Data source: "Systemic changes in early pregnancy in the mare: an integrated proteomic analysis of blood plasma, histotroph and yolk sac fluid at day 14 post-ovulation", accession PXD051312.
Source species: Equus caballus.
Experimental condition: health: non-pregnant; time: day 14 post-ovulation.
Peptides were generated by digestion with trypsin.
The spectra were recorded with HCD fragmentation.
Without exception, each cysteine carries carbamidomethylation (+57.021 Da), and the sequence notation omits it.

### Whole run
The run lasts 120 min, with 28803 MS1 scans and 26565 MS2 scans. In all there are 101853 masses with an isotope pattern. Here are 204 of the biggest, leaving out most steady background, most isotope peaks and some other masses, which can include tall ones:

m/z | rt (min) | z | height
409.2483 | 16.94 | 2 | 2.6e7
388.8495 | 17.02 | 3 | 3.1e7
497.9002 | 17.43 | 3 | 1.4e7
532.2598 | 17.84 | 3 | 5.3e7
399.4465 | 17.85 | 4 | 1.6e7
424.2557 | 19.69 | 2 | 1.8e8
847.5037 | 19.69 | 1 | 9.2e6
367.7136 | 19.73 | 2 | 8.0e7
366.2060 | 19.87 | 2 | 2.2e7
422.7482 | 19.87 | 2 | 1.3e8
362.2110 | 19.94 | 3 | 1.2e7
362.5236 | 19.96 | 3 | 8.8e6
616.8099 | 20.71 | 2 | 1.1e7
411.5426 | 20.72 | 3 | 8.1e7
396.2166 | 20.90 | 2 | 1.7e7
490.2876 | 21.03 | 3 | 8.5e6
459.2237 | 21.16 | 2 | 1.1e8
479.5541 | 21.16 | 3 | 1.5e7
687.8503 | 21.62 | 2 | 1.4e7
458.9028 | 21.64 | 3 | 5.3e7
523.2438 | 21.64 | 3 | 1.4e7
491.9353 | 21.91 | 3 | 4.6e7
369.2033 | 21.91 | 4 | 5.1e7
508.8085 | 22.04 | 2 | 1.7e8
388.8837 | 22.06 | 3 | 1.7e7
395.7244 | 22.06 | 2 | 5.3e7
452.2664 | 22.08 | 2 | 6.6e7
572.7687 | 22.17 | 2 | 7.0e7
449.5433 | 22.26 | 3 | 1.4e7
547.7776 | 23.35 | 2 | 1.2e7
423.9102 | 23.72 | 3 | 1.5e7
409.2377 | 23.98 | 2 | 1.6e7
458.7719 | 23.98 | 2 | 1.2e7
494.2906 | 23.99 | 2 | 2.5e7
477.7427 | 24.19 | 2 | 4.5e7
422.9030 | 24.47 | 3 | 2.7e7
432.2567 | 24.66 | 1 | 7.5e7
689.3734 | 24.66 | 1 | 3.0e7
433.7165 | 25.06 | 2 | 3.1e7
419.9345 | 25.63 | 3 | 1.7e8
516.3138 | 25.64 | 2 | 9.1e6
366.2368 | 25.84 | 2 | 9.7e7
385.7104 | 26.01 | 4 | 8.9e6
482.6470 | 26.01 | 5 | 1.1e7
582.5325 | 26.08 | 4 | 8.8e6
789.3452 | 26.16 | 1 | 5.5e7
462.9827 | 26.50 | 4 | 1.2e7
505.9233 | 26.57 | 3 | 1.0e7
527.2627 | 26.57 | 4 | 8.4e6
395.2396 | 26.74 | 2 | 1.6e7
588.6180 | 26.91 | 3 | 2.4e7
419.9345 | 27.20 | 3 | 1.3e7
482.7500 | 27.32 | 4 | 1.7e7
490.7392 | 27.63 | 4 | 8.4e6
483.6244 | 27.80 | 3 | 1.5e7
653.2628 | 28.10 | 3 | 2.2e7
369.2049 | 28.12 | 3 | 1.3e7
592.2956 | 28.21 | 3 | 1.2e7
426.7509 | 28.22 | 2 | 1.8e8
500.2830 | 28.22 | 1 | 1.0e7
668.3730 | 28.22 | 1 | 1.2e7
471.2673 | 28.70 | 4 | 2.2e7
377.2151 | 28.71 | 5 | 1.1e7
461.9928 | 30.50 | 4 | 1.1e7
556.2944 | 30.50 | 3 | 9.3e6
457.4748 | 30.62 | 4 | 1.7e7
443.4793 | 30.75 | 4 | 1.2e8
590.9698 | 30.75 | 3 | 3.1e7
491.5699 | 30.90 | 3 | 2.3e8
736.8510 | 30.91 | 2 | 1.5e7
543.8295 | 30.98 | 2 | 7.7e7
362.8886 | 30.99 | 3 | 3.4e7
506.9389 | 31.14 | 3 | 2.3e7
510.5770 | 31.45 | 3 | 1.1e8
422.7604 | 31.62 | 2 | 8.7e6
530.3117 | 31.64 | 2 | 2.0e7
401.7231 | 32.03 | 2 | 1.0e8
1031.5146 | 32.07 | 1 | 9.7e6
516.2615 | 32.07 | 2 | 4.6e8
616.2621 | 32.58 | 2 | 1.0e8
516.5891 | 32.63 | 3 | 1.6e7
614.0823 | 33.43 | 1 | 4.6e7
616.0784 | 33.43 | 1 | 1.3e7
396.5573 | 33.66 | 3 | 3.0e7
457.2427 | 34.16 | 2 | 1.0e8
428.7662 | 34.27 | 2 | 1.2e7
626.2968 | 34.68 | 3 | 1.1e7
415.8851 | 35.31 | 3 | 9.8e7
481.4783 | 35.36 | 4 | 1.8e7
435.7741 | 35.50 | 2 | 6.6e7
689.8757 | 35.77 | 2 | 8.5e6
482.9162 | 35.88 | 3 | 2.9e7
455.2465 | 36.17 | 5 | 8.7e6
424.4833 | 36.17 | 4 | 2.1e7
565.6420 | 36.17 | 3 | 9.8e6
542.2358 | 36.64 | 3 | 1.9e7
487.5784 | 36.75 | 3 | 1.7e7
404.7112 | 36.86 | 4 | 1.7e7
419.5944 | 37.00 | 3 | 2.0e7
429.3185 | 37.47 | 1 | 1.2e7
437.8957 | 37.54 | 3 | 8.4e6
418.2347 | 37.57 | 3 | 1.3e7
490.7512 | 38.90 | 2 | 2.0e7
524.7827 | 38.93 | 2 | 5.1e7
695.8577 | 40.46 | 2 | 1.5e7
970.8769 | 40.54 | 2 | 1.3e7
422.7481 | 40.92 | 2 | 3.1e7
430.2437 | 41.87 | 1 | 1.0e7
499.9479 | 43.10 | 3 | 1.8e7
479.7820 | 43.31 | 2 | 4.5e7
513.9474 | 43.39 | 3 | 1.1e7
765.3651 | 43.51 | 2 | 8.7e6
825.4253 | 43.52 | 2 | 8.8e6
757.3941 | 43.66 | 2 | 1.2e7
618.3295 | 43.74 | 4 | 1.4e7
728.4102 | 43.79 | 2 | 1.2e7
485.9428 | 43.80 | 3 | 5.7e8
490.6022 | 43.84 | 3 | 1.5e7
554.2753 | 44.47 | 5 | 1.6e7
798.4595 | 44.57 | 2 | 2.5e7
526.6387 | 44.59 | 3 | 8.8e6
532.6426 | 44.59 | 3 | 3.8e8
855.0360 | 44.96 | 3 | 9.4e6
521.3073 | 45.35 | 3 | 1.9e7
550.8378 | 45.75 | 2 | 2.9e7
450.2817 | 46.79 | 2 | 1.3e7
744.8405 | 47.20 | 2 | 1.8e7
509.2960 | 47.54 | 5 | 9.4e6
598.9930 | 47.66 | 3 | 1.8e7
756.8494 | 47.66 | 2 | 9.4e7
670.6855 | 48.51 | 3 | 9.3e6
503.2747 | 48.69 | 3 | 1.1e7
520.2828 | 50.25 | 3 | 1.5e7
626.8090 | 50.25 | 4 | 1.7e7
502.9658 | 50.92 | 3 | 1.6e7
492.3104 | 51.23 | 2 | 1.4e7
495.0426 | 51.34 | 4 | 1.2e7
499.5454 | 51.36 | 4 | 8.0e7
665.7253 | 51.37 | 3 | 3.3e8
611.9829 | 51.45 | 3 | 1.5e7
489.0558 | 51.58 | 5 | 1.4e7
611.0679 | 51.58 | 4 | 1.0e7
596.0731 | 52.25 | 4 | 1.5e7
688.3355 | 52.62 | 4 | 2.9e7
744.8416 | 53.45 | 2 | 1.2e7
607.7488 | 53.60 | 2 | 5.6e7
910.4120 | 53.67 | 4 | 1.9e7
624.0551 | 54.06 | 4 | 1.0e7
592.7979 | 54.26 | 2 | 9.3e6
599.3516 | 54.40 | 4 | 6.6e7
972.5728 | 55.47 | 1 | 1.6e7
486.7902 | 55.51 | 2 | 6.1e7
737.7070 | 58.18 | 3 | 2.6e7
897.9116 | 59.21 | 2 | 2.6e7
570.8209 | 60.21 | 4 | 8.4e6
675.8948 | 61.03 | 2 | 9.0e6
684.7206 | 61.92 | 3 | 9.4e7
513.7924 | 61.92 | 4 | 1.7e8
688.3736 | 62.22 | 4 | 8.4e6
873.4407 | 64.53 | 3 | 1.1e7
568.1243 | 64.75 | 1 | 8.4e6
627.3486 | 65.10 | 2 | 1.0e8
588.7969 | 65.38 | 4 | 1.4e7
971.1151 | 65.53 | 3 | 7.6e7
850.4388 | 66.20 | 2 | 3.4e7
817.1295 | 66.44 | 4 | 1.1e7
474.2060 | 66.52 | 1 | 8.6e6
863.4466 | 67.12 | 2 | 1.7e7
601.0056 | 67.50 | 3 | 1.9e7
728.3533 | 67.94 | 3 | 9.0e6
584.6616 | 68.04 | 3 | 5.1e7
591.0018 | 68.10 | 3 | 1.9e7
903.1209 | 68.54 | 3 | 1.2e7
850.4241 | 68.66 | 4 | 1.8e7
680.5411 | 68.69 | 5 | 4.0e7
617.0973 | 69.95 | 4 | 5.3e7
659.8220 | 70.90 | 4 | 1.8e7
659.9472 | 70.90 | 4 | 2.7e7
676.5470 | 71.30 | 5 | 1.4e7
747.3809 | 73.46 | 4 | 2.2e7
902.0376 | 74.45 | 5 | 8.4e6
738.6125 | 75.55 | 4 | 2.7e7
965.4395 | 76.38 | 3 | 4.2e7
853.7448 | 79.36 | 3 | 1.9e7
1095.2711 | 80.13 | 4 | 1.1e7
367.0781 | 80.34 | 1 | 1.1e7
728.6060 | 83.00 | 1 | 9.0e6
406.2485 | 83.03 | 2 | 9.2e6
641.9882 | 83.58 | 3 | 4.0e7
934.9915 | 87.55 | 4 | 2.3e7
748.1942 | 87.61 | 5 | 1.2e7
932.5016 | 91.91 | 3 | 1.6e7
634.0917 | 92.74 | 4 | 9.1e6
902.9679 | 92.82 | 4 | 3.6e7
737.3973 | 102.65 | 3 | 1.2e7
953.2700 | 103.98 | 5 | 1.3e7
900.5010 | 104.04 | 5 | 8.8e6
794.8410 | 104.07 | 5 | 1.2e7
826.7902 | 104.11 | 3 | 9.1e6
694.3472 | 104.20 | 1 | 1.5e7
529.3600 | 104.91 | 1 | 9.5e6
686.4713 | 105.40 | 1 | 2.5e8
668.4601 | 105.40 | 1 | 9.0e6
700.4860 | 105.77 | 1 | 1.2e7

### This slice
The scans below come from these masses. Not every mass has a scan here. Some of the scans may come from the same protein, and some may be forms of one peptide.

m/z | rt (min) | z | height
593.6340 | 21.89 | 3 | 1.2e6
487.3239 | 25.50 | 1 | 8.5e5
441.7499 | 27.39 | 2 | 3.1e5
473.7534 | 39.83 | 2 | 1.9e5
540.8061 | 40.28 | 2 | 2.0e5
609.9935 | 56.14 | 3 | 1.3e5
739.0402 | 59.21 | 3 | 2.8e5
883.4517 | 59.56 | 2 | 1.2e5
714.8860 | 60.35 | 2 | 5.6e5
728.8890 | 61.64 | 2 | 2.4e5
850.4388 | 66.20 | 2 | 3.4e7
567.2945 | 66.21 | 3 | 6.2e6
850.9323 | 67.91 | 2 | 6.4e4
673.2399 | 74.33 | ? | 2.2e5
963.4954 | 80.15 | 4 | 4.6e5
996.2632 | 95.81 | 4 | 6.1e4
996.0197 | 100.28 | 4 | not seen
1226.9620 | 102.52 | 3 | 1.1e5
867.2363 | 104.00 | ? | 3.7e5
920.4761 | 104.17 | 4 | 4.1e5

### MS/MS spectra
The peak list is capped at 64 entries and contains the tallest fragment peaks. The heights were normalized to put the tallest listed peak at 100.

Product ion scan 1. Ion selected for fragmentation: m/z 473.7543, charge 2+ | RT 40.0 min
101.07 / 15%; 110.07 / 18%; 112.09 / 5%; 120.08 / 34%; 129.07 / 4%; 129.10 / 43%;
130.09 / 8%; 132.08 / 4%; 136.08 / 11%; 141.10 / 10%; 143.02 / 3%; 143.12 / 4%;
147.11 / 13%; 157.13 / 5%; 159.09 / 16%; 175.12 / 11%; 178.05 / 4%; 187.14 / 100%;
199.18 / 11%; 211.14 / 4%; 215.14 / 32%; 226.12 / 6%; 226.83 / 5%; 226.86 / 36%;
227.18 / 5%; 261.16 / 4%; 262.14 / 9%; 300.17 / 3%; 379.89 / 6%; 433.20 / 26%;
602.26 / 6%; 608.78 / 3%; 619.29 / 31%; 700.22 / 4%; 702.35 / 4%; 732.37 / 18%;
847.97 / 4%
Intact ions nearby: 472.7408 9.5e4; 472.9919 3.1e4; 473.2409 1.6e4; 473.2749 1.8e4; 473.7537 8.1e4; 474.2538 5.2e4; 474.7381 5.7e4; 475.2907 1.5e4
Assignment: TLIWGNN[+0.9840]K [probable]; or TLIWGN[+0.9840]NK [outside chance]
These differ only in where the modification sits.
From: a variant or close relative of Immmunoglobulin lambda light chain variable region (IGL, A0A0A1E6K4)
Labelled peaks (first sequence):
mz,ion
129.10,y1-H2O
130.09,y1-NH3
147.11,y1
159.09,immonium W
187.14,a2
199.18,internal-LI-CO
215.14,b2
227.18,internal-LI
262.14,y2
300.17,internal-IW
433.20,y4
602.26,y5-NH3
619.29,y5
732.37,y6

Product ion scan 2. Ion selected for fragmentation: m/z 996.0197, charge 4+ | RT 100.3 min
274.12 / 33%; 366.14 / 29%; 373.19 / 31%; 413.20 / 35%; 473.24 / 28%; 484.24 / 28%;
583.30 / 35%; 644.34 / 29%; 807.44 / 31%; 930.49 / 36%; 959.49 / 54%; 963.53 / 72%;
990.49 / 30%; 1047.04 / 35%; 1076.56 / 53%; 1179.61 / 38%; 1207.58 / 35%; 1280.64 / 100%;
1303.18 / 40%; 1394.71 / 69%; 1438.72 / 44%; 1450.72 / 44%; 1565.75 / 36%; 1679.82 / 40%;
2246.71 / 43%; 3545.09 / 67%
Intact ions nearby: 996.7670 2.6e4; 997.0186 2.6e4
Assignment: ATVVCLISDFSPSGLEVIWKVNDAVTTDGVQTTRSSK [probable]
From: Immmunoglobulin lambda light chain variable region (IGL, A0A0A1E6K4)
Labelled peaks:
mz,ion
274.12,internal-CL
373.19,internal-VCL
484.24,internal-PSGLE
644.34,b6
807.44,y7
959.49,b9
963.53,y9
1047.04,y19^2+
1179.61,y11
1280.64,y12
1394.71,y26^2+
1450.72,y14
1565.75,y15
1679.82,y16

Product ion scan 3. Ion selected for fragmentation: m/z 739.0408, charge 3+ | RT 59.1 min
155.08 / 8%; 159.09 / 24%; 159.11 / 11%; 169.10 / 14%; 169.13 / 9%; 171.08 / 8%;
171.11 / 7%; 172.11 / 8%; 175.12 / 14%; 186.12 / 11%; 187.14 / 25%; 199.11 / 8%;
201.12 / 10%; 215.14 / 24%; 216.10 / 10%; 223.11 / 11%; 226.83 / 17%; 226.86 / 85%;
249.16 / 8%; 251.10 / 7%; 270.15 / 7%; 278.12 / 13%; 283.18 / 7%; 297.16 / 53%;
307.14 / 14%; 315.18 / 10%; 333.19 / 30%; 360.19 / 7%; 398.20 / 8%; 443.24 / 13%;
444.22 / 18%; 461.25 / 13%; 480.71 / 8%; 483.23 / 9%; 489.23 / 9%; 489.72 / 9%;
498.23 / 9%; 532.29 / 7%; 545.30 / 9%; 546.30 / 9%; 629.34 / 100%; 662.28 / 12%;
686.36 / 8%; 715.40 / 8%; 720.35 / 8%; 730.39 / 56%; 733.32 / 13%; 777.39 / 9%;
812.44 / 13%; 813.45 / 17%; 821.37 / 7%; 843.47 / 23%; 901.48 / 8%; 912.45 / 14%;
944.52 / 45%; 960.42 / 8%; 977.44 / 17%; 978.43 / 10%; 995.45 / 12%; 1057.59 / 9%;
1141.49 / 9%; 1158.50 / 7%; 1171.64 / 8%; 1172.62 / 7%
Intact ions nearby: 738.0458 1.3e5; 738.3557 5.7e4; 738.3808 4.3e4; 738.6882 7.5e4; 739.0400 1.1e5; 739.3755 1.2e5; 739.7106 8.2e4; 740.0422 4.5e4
Assignment: QSN[+0.9840]GKYAASSYLTLTPAQWK [probable]
From: a variant or close relative of Immmunoglobulin lambda light chain variable region (IGL, A0A0A1E6K4)
Labelled peaks:
mz,ion
159.09,immonium W
169.10,internal-PA
171.11,internal-TP-CO
186.12,internal-GK
187.14,internal-LT-CO
199.11,internal-TP
215.14,internal-LT
216.10,b2
223.11,internal-SY-CO
251.10,internal-SY
270.15,internal-TPA
297.16,internal-PAQ
315.18,y5^2+
333.19,y2
398.20,internal-TPAQ
443.24,y3-H2O
444.22,y3-NH3
461.25,y3
483.23,internal-PAQW
489.23,b10-H2O^2+
489.72,b10-NH3^2+
498.23,b10^2+
532.29,y4
629.34,y5
662.28,b6-NH3
730.39,y6
733.32,b7-NH3
821.37,b8
843.47,y7
944.52,y8
977.44,b10-H2O
978.43,b10-NH3
995.45,b10
1057.59,y9
1141.49,b11-NH3
1158.50,b11

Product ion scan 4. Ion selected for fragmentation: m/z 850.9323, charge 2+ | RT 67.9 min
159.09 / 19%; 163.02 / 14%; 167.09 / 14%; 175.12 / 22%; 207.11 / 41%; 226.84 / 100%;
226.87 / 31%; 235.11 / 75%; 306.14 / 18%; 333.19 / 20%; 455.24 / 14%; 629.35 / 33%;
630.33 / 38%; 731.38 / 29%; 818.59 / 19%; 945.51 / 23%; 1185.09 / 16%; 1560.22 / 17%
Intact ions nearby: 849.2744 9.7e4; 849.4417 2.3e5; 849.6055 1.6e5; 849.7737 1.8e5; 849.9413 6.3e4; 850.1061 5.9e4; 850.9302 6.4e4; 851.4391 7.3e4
Assignment: YAASSYLTLTPAQ[+0.9840]WK [probable]
From: a variant or close relative of Immmunoglobulin lambda light chain variable region (IGL, A0A0A1E6K4)
Labelled peaks:
mz,ion
159.09,immonium W
207.11,a2
235.11,b2
306.14,b3
333.19,y2
630.33,y5
731.38,y6
945.51,y8

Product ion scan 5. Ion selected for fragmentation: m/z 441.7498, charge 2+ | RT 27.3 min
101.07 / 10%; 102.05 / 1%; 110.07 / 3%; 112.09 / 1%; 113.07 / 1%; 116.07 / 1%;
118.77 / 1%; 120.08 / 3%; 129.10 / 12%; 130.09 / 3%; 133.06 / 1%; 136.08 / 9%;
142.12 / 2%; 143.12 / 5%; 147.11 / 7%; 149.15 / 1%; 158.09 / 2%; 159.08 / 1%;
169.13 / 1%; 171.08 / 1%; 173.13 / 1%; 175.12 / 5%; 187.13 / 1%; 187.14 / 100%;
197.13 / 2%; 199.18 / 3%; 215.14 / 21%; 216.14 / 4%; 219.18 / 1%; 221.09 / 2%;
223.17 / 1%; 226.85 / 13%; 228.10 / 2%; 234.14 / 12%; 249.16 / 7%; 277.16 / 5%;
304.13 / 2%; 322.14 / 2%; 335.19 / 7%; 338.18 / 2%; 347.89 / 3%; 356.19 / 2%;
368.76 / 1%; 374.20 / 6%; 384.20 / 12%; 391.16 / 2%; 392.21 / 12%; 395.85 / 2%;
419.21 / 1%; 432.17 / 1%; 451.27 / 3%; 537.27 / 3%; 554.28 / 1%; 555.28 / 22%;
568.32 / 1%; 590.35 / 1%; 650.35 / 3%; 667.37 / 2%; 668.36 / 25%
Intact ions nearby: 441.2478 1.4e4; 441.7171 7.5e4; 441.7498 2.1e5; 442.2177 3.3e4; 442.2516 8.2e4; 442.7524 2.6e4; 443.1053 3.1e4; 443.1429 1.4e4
Assignment: TLIYGSTK [secure]
From: a variant or close relative of Immmunoglobulin lambda light chain variable region (IGL, A0A0A1E6K4)
Labelled peaks:
mz,ion
129.10,y1-H2O
130.09,y1-NH3
136.08,immonium Y
147.11,y1
187.14,a2
197.13,b2-H2O
215.14,b2
221.09,internal-YG
249.16,internal-IY-CO
277.16,internal-IY
335.19,y3
374.20,y4-H2O
392.21,y4
537.27,y5-H2O
555.28,y5
650.35,y6-H2O
668.36,y6

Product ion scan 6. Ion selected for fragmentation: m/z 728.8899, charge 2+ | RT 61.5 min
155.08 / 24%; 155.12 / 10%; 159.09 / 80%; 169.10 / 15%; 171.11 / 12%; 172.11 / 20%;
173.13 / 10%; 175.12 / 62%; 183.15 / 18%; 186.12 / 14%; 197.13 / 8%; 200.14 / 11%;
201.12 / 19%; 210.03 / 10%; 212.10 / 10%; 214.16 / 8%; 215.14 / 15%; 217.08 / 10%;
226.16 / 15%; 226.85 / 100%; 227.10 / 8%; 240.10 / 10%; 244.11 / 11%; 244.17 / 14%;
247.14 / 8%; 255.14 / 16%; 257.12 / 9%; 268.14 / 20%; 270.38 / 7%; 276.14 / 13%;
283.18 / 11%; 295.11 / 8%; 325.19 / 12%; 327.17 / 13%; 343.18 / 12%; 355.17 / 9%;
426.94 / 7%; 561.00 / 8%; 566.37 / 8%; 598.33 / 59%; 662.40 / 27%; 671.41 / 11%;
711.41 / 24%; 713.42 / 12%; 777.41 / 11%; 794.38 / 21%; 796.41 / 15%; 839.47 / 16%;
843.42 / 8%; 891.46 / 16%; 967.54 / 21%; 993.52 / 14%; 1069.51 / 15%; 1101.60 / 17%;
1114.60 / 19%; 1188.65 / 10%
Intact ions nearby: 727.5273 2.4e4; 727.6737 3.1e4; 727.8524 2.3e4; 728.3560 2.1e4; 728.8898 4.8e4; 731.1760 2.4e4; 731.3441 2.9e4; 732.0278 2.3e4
Assignment: VGWFQQIPGTAPR [secure]
From: a variant or close relative of Immmunoglobulin lambda light chain variable region (IGL, A0A0A1E6K4)
Labelled peaks:
mz,ion
159.09,immonium W
175.12,y1
255.14,y2-NH3
327.17,internal-PGTA
343.18,b3
598.33,y6
711.41,y7
839.47,y8
967.54,y9
1114.60,y10

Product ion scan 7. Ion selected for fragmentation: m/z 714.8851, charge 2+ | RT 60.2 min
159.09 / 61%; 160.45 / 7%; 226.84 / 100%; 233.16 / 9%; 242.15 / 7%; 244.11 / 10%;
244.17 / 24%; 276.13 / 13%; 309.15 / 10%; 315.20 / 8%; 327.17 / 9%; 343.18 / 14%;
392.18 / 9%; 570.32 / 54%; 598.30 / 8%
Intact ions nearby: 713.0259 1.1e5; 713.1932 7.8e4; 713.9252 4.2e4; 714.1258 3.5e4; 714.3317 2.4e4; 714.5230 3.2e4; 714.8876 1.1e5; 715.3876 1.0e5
Assignment: VGWFQQIPGTAPK [probable]
From: Immmunoglobulin lambda light chain variable region (IGL, A0A0A1E6K4)
Labelled peaks:
mz,ion
159.09,immonium W
244.11,internal-GW
244.17,y2
276.13,internal-FQ
315.20,y3
327.17,internal-PGTA
343.18,b3
570.32,y6

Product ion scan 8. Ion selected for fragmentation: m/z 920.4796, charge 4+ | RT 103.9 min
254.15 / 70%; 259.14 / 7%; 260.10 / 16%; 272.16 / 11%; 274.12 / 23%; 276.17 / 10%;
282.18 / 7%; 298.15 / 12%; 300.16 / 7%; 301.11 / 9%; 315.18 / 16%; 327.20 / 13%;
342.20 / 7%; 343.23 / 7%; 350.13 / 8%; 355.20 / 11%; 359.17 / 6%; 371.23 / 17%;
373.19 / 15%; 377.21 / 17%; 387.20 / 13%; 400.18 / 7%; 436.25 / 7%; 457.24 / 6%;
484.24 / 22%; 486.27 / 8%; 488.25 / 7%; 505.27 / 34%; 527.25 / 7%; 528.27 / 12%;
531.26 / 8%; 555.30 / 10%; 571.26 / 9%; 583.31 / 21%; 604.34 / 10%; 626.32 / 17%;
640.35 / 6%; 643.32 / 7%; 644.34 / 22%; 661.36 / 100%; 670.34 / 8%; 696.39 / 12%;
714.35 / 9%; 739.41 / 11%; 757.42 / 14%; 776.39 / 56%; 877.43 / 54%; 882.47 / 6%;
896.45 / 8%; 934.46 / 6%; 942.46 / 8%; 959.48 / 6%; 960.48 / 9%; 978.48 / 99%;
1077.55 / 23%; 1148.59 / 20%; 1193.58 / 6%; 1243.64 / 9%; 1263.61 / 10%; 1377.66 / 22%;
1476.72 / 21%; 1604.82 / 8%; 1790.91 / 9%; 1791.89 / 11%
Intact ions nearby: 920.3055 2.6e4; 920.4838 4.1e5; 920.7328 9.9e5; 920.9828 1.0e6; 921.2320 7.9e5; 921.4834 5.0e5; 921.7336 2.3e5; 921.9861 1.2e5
Against scan 2, the neutral mass is about 302.16 Da lighter. Recurring here: scan 2's b6 and b9. Shifted by that mass: that scan's y7 to 505.27 (y4 here), y9 to 661.36 (y6 here), y11 to 877.43 (y8 here), y12 to 978.48 (y9 here), y14 to 1148.59 (y11 here).
Assignment: ATVVCLISDFSPSGLEVIWKVNDAVTTDGVQTTR [probable]
From: Immmunoglobulin lambda light chain variable region (IGL, A0A0A1E6K4)
Labelled peaks:
mz,ion
254.15,b3-H2O
259.14,y2-NH3
260.10,internal-VC
272.16,b3
274.12,internal-CL
276.17,y2
301.11,internal-NDA
315.18,internal-WK
343.23,a4
350.13,internal-SDF
355.20,internal-PSGL
359.17,internal-VVC
371.23,b4
373.19,internal-VCL
377.21,y3
387.20,internal-CLI
400.18,internal-VNDA
457.24,internal-KVND
484.24,internal-PSGLE
488.25,y4-NH3
505.27,y4
531.26,b5
583.31,internal-PSGLEV
604.34,y5
626.32,b6-H2O
644.34,b6
661.36,y6
739.41,b7-H2O
757.42,b7
776.39,y7
877.43,y8
959.48,b9
960.48,y9-H2O
978.48,y9
1077.55,y10
1148.59,y11
1193.58,b11
1243.64,y23^2+
1263.61,y12
1377.66,b13
1476.72,y14
1604.82,y15
1790.91,y16

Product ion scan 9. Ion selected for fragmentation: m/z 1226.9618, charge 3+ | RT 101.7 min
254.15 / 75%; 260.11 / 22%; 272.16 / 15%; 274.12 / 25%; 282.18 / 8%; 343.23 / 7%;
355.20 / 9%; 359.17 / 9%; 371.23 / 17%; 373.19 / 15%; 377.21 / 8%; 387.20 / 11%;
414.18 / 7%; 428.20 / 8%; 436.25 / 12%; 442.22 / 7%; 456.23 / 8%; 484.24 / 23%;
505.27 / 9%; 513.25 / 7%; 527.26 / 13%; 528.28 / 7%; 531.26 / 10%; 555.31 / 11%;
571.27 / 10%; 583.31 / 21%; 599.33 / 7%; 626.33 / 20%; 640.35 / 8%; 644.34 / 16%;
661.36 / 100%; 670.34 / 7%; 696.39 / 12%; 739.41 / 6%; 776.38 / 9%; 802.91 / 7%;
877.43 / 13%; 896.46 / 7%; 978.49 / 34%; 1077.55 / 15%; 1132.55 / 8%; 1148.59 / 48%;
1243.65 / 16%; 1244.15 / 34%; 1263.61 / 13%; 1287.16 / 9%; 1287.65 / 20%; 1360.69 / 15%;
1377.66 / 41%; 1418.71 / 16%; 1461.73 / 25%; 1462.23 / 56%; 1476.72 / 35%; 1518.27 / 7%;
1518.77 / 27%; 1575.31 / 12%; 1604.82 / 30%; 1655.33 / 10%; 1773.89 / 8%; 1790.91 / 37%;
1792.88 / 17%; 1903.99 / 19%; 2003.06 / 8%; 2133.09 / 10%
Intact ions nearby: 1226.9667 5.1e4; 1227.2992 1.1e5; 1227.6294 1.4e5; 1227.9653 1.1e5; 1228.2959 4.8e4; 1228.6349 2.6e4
The same neutral mass as scan 8, in a different charge state, but 2 min earlier. Recurring here: scan 8's y9, y10, y11, y12, y14, y15, y16 and y23^2+.
Assignment: ATVVCLISDFSPSGLEVIWKVNDAVTTDGVQTTR [secure]
From: Immmunoglobulin lambda light chain variable region (IGL, A0A0A1E6K4)
Labelled peaks:
mz,ion
254.15,b3-H2O
260.11,internal-VC
272.16,b3
274.12,internal-CL
343.23,a4
355.20,internal-PSGL
359.17,internal-VVC
371.23,b4
373.19,internal-VCL
377.21,y3
387.20,internal-CLI
484.24,internal-PSGLE
505.27,y4
513.25,b5-H2O
531.26,b5
583.31,internal-PSGLEV
626.33,b6-H2O
644.34,b6
661.36,y6
739.41,b7-H2O
776.38,y7
802.91,y15^2+
877.43,y8
978.49,y9
1077.55,y10
1148.59,y11
1243.65,y23^2+
1244.15,y23^2+ iso1
1263.61,y12
1287.16,y24^2+
1287.65,y24^2+ iso1
1360.69,y25^2+
1377.66,b13
1461.73,y27^2+
1462.23,y27^2+ iso1
1476.72,y14
1518.27,y28^2+
1604.82,y15
1773.89,y16-NH3
1790.91,y16
1903.99,y17
2003.06,y18

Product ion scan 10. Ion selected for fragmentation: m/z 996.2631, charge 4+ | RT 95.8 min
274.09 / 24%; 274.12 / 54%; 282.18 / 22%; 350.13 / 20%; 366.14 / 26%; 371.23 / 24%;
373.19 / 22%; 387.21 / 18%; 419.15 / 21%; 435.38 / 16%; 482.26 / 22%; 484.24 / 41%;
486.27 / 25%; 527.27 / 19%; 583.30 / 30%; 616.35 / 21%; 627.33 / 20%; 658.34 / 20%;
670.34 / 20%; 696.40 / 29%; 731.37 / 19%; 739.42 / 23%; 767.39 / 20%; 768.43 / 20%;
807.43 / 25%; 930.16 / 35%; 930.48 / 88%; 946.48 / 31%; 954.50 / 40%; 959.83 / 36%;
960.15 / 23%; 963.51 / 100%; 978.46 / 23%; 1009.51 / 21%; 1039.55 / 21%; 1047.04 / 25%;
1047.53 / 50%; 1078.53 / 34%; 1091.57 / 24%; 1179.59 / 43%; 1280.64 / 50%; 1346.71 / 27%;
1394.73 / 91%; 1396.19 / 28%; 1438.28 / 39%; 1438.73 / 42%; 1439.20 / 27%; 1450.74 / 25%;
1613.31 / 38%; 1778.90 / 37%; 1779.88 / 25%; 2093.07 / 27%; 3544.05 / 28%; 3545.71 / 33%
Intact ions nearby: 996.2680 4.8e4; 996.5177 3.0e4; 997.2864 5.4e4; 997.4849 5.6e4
Assignment: ATVVCLISDFSPSGLEVIWKVN[+0.9840]DAVTTDGVQTTRSSK [uncertain]; or ATVVCLISDFSPSGLEVIWKVNDAVTTDGVQTTRSSK isolated at M+1 [uncertain]
Either deamidation, or the instrument picked a heavier isotope.
From: Immmunoglobulin lambda light chain variable region (IGL, A0A0A1E6K4)
Labelled peaks (first sequence):
mz,ion
274.12,internal-CL
350.13,internal-SDF
371.23,b4
373.19,internal-VCL
482.26,y9^2+
484.24,internal-PSGLE
486.27,internal-VCLI
583.30,internal-PSGLEV
739.42,b7-H2O
807.43,y7
930.48,y26^3+
946.48,y9-NH3
954.50,y18^2+
963.51,y9
1047.53,y19^2+
1078.53,y10
1179.59,y11
1280.64,y12
1346.71,y25^2+
1438.73,y27^2+
1450.74,y14
1613.31,y30^2+
1779.88,y17

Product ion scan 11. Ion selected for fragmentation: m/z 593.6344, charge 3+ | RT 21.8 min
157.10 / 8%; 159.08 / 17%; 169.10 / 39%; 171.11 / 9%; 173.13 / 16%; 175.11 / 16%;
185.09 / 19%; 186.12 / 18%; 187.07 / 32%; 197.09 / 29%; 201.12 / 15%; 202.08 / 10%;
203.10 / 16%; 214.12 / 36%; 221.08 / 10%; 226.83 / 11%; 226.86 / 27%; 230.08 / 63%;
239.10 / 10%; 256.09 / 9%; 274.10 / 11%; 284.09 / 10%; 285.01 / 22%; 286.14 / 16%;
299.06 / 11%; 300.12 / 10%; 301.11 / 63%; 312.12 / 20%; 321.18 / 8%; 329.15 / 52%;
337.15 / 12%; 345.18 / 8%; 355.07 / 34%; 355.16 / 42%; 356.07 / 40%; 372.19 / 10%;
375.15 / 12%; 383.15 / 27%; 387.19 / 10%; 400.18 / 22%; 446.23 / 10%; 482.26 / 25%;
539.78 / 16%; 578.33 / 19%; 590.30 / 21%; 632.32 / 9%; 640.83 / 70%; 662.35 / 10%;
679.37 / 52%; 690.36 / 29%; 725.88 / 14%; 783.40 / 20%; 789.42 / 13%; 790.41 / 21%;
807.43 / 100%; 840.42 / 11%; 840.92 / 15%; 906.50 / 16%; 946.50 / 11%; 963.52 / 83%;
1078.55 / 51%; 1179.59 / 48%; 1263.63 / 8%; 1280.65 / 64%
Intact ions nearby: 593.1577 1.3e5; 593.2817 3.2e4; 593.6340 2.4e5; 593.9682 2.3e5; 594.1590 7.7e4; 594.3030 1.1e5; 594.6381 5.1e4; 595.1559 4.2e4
Compared with scan 2, this peptide measures about 2202.17 Da lighter. Recurring here: scan 2's y7, y9, y11 and y12.
Assignment: VNDAVTTDGVQTTRSSK [secure]
From: Immmunoglobulin lambda light chain variable region (IGL, A0A0A1E6K4)
Labelled peaks:
mz,ion
157.10,internal-GV
159.08,internal-DA-CO
171.11,internal-AV
173.13,internal-VT-CO
175.11,internal-TT-CO
185.09,internal-TT-H2O
186.12,a2
187.07,internal-DA
197.09,b2-NH3
201.12,internal-VT
202.08,internal-ND-CO
203.10,internal-TT
214.12,b2
230.08,internal-ND
256.09,internal-TDG-H2O
274.10,internal-TDG
286.14,internal-DAV
301.11,internal-NDA
312.12,b3-NH3
321.18,y3
329.15,b3
372.19,a4
375.15,internal-TTDG
383.15,b4-NH3
387.19,internal-DAVT
400.18,b4
482.26,y9^2+
539.78,y10^2+
578.33,y5
590.30,y11^2+
632.32,y12-NH3^2+
640.83,y12^2+
662.35,y6-NH3
679.37,y6
690.36,y13^2+
725.88,y14^2+
783.40,y15^2+
789.42,y7-H2O
790.41,y7-NH3
807.43,y7
840.42,y16^2+
840.92,y16^2+ iso1
906.50,y8
946.50,y9-NH3
963.52,y9
1078.55,y10
1179.59,y11
1263.63,y12-NH3
1280.65,y12

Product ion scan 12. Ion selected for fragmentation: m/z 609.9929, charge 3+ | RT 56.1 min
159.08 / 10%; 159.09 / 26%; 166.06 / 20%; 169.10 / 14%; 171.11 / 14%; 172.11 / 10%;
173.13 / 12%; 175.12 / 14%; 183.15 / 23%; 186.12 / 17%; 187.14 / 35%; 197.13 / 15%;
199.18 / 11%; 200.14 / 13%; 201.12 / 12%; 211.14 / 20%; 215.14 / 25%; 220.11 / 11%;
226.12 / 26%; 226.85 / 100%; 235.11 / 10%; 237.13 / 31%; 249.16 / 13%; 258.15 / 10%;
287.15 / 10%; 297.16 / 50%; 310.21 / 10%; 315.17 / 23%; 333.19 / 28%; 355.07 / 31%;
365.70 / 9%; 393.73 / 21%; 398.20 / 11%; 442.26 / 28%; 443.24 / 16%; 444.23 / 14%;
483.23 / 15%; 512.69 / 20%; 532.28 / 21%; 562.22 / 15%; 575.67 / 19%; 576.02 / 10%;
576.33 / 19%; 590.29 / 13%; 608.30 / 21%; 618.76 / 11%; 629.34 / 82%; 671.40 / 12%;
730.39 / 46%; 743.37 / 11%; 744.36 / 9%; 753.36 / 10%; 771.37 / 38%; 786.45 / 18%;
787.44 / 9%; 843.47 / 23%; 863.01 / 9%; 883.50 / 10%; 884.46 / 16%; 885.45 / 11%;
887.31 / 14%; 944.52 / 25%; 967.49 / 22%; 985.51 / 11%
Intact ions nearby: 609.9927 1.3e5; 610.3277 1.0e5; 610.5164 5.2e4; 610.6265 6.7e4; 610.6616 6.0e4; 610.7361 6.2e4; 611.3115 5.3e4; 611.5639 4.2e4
Compared with scan 3, this peptide measures about 387.14 Da lighter. Recurring here: scan 3's y2, y4, y5, y5^2+, y6, y7 and y8. Moved by the same mass: scan 3's b10 to 608.30 (b6 here), b11 to 771.37 (b7 here).
Assignment: KYAASSYLTLTPAQWK [secure]
From: a variant or close relative of Immmunoglobulin lambda light chain variable region (IGL, A0A0A1E6K4)
Labelled peaks:
mz,ion
159.09,immonium W
297.16,internal-PAQ
315.17,y5^2+
333.19,y2
365.70,y6^2+
398.20,internal-TPAQ
443.24,y3-H2O
444.23,y3-NH3
483.23,internal-PAQW
532.28,y4
590.29,b6-H2O
608.30,b6
629.34,y5
730.39,y6
743.37,a7
753.36,b7-H2O
771.37,b7
843.47,y7
884.46,b8
944.52,y8
967.49,b9-H2O
985.51,b9

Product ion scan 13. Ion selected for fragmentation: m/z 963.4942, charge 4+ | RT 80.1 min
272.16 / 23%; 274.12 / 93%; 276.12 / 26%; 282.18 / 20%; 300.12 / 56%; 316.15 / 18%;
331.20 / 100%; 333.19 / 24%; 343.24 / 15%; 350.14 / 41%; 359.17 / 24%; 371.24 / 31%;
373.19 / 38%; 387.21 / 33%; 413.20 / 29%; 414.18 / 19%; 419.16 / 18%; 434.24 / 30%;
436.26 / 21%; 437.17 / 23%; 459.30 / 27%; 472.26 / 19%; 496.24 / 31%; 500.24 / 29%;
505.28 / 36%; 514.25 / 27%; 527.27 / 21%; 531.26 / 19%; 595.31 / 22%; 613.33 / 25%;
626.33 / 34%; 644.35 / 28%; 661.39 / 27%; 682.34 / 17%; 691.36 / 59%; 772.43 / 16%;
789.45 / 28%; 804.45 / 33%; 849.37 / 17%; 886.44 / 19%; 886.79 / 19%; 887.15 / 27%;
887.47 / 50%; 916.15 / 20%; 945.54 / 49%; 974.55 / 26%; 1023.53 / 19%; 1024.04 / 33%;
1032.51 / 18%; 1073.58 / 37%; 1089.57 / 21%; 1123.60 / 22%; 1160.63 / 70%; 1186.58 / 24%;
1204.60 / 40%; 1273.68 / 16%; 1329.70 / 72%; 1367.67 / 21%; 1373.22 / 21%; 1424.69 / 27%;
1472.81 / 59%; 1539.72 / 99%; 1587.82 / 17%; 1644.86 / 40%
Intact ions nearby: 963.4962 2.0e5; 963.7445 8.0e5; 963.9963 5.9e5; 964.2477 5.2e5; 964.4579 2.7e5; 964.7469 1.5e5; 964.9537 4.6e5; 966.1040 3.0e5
Assignment: ATVVCLISDFSPSDLTVSWKGN[+0.9840]GAAISQGVQTTKPSK [probable]
From: a variant or close relative of Immmunoglobulin lambda light chain variable region (IGL, A0A0A1E6K4)
Labelled peaks:
mz,ion
272.16,b3
300.12,internal-PSD
316.15,internal-ISD
331.20,y3
350.14,internal-SDF
371.24,b4
373.19,internal-VCL
387.21,internal-CLI
413.20,internal-PSDL
436.26,y8-NH3^2+
437.17,internal-SDFS
459.30,y4
472.26,internal-VVCL
514.25,internal-PSDLT
531.26,b5
626.33,b6-H2O
644.35,b6
661.39,y6
772.43,y7-NH3
789.45,y7
886.79,y26^3+
945.54,y9
1023.53,y20^2+
1024.04,y20^2+ iso1
1073.58,y10
1123.60,y22^2+
1160.63,y11
1329.70,y26^2+
1373.22,y27^2+
1472.81,y15
1587.82,y16
1644.86,y17

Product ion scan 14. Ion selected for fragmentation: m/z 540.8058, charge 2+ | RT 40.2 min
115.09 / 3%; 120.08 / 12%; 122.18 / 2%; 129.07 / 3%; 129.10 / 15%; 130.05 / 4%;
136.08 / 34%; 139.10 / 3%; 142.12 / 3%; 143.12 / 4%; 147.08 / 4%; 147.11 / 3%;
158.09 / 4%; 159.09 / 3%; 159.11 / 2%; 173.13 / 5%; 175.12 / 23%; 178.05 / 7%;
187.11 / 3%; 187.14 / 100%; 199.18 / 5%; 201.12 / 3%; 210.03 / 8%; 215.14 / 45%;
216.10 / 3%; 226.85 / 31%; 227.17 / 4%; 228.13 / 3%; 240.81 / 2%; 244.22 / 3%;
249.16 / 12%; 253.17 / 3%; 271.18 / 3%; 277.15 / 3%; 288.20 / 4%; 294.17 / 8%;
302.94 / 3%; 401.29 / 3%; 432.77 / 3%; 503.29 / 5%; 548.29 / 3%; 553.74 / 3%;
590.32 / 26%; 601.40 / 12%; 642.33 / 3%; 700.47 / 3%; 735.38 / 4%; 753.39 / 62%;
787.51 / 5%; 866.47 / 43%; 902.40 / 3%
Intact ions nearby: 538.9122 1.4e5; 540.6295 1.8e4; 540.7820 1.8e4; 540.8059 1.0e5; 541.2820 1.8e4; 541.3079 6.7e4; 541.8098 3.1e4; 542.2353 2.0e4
Assignment: TLIYATN[+0.9840]KR [favoured]
From: a variant or close relative of Immmunoglobulin lambda light chain variable region (IGL, A0A0A1E6K4), if the peptide is right
Labelled peaks:
mz,ion
136.08,immonium Y
158.09,y1-NH3
175.12,y1
187.14,a2
199.18,internal-LI-CO
215.14,b2
227.17,internal-LI
590.32,y5
735.38,y6-H2O
753.39,y6
866.47,y7

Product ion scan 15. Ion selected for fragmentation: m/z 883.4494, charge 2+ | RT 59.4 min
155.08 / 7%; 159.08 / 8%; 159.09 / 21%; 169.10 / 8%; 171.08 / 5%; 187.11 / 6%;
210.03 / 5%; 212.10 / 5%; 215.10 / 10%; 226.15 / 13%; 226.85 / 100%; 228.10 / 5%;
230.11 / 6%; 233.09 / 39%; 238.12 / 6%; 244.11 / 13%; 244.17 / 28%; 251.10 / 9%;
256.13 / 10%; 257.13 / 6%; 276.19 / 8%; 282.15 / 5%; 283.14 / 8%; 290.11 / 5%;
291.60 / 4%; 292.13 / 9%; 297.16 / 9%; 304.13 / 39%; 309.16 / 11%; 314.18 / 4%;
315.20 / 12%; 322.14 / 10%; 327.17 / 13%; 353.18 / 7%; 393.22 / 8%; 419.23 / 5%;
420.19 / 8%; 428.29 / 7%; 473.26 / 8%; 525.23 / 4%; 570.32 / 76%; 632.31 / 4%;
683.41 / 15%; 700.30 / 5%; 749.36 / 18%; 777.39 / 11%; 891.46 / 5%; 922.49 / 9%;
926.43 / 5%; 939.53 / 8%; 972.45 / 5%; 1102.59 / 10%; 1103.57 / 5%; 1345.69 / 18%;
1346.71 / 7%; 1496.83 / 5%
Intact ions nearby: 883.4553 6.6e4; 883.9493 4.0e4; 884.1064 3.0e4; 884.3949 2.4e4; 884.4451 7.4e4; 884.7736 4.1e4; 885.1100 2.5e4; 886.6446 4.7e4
Relative to scan 7, this peptide measures about 337.13 Da heavier. Shared peaks include that scan's y2, y3 and y6.
Assignment: YSSVGWFQQIPGTAPK [probable]
From: Immmunoglobulin lambda light chain variable region (IGL, A0A0A1E6K4)
Labelled peaks:
mz,ion
159.09,immonium W
212.10,internal-GTA-H2O
226.15,y2-H2O
230.11,internal-GTA
233.09,b2-H2O
238.12,internal-PGT-H2O
244.17,y2
251.10,b2
256.13,internal-PGT
315.20,y3
327.17,internal-PGTA
570.32,y6
683.41,y7
922.49,y9-NH3
939.53,y9

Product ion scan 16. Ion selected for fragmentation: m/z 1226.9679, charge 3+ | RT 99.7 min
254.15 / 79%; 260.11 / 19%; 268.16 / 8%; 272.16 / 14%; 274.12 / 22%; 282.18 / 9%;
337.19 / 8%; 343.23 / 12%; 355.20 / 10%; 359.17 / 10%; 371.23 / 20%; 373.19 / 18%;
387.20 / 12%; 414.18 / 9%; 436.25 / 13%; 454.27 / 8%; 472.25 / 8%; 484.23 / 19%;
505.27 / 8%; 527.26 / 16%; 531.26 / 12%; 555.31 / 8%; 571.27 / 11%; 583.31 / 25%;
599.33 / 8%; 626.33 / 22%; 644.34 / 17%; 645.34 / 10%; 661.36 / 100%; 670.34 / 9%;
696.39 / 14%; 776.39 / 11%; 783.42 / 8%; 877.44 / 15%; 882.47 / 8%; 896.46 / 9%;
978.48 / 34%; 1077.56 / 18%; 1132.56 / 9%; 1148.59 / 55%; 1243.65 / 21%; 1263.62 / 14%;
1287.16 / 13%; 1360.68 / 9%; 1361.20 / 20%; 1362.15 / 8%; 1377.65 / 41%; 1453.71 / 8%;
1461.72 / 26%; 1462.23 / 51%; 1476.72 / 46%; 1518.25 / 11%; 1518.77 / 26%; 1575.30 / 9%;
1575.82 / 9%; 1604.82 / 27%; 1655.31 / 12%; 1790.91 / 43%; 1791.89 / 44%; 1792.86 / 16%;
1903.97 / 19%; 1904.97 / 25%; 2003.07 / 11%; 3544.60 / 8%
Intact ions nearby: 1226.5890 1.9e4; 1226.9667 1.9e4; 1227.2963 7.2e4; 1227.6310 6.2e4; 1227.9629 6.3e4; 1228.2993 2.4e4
Same neutral mass as scan 8, in a different charge state, but 4 min earlier. Recurring here: scan 8's y9, y10, y11, y12, y14, y15, y16 and y23^2+.
Assignment: ATVVCLISDFSPSGLEVIWKVNDAVTTDGVQTTR [probable]
From: Immmunoglobulin lambda light chain variable region (IGL, A0A0A1E6K4)
Labelled peaks:
mz,ion
254.15,b3-H2O
260.11,internal-VC
272.16,b3
274.12,internal-CL
343.23,a4
355.20,internal-PSGL
359.17,internal-VVC
371.23,b4
373.19,internal-VCL
387.20,internal-CLI
472.25,internal-VVCL
505.27,y4
531.26,b5
583.31,internal-PSGLEV
626.33,b6-H2O
644.34,b6
661.36,y6
776.39,y7
877.44,y8
978.48,y9
1077.56,y10
1148.59,y11
1243.65,y23^2+
1263.62,y12
1287.16,y24^2+
1360.68,y25^2+
1361.20,y25^2+ iso1
1377.65,b13
1461.72,y27^2+
1462.23,y27^2+ iso1
1476.72,y14
1518.25,y28^2+
1604.82,y15
1790.91,y16
1903.97,y17
1904.97,y17 iso1
2003.07,y18

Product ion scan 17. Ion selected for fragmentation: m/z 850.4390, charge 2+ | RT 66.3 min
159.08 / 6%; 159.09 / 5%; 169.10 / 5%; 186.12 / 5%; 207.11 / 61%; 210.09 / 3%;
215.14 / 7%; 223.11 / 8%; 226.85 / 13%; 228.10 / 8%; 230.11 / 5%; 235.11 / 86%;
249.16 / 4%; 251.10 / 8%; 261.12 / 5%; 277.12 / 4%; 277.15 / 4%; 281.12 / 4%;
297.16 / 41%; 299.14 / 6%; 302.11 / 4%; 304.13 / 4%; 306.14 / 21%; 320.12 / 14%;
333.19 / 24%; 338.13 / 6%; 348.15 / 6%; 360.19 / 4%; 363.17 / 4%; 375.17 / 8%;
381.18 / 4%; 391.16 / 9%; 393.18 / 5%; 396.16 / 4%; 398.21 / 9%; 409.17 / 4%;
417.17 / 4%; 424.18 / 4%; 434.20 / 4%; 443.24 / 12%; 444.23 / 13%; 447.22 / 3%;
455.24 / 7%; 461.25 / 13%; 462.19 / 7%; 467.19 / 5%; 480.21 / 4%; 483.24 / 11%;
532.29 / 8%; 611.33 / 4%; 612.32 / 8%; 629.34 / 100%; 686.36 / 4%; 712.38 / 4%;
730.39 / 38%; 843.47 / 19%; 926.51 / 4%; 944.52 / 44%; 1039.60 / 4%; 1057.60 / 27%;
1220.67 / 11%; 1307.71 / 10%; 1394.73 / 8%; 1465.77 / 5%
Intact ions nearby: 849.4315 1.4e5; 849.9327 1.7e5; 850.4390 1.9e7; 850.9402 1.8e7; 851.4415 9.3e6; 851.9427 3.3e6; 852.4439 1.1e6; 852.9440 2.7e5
Compared with scan 4, this peptide measures about 0.99 Da lighter. Shared peaks include scan 4's b2, b3 and y2. Shifted by that mass: that scan's y5 to 629.34, y6 to 730.39, y8 to 944.52.
Assignment: YAASSYLTLTPAQWK [secure]
From: a variant or close relative of Immmunoglobulin lambda light chain variable region (IGL, A0A0A1E6K4)
Labelled peaks:
mz,ion
159.08,internal-AS
159.09,immonium W
169.10,internal-PA
207.11,a2
215.14,internal-LT
223.11,internal-SY-CO
230.11,internal-AAS
235.11,b2
249.16,internal-YL-CO
251.10,internal-SY
277.15,internal-YL
297.16,internal-PAQ
306.14,b3
320.12,internal-SSY-H2O
333.19,y2
338.13,internal-SSY
375.17,b4-H2O
393.18,b4
409.17,internal-ASSY
443.24,y3-H2O
461.25,y3
462.19,b5-H2O
480.21,b5
483.24,internal-PAQW
532.29,y4
629.34,y5
712.38,y6-H2O
730.39,y6
843.47,y7
926.51,y8-H2O
944.52,y8
1039.60,y9-H2O
1057.60,y9
1220.67,y10
1307.71,y11
1394.73,y12
1465.77,y13

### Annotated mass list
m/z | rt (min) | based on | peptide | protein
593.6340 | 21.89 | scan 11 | VNDAVTTDGVQTTRSSK | IGL
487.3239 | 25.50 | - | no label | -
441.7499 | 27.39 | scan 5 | TLIYGSTK | a variant or close relative of IGL
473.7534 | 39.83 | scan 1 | TLIWGNN[+0.9840]K (site uncertain) | a variant or close relative of IGL
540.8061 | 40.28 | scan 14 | TLIYATN[+0.9840]KR (uncertain) | a variant or close relative of IGL, if the peptide is right
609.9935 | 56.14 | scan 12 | KYAASSYLTLTPAQWK | a variant or close relative of IGL
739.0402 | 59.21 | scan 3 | QSN[+0.9840]GKYAASSYLTLTPAQWK | a variant or close relative of IGL
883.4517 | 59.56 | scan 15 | YSSVGWFQQIPGTAPK | IGL
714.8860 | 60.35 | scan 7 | VGWFQQIPGTAPK | IGL
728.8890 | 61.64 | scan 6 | VGWFQQIPGTAPR | a variant or close relative of IGL
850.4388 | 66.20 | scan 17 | YAASSYLTLTPAQWK | a variant or close relative of IGL
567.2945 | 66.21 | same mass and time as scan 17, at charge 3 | YAASSYLTLTPAQWK | a variant or close relative of IGL
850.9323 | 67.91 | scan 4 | YAASSYLTLTPAQ[+0.9840]WK | a variant or close relative of IGL
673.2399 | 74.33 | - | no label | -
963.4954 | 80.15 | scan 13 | ATVVCLISDFSPSDLTVSWKGN[+0.9840]GAAISQGVQTTKPSK | a variant or close relative of IGL
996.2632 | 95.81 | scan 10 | ATVVCLISDFSPSGLEVIWKVN[+0.9840]DAVTTDGVQTTRSSK (uncertain) | IGL
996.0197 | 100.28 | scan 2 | ATVVCLISDFSPSGLEVIWKVNDAVTTDGVQTTRSSK | IGL
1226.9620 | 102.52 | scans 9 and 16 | ATVVCLISDFSPSGLEVIWKVNDAVTTDGVQTTR | IGL
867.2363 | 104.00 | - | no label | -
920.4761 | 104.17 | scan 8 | ATVVCLISDFSPSGLEVIWKVNDAVTTDGVQTTR | IGL

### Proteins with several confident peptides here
- Scans 1, 2, 3, 4, 5, 6, 7, 8, 9, 10, 11, 12, 13, 15, 16 and 17: 12 peptides of Immmunoglobulin lambda light chain variable region (IGL, A0A0A1E6K4) or of its close relatives. Scan 14 may belong here too.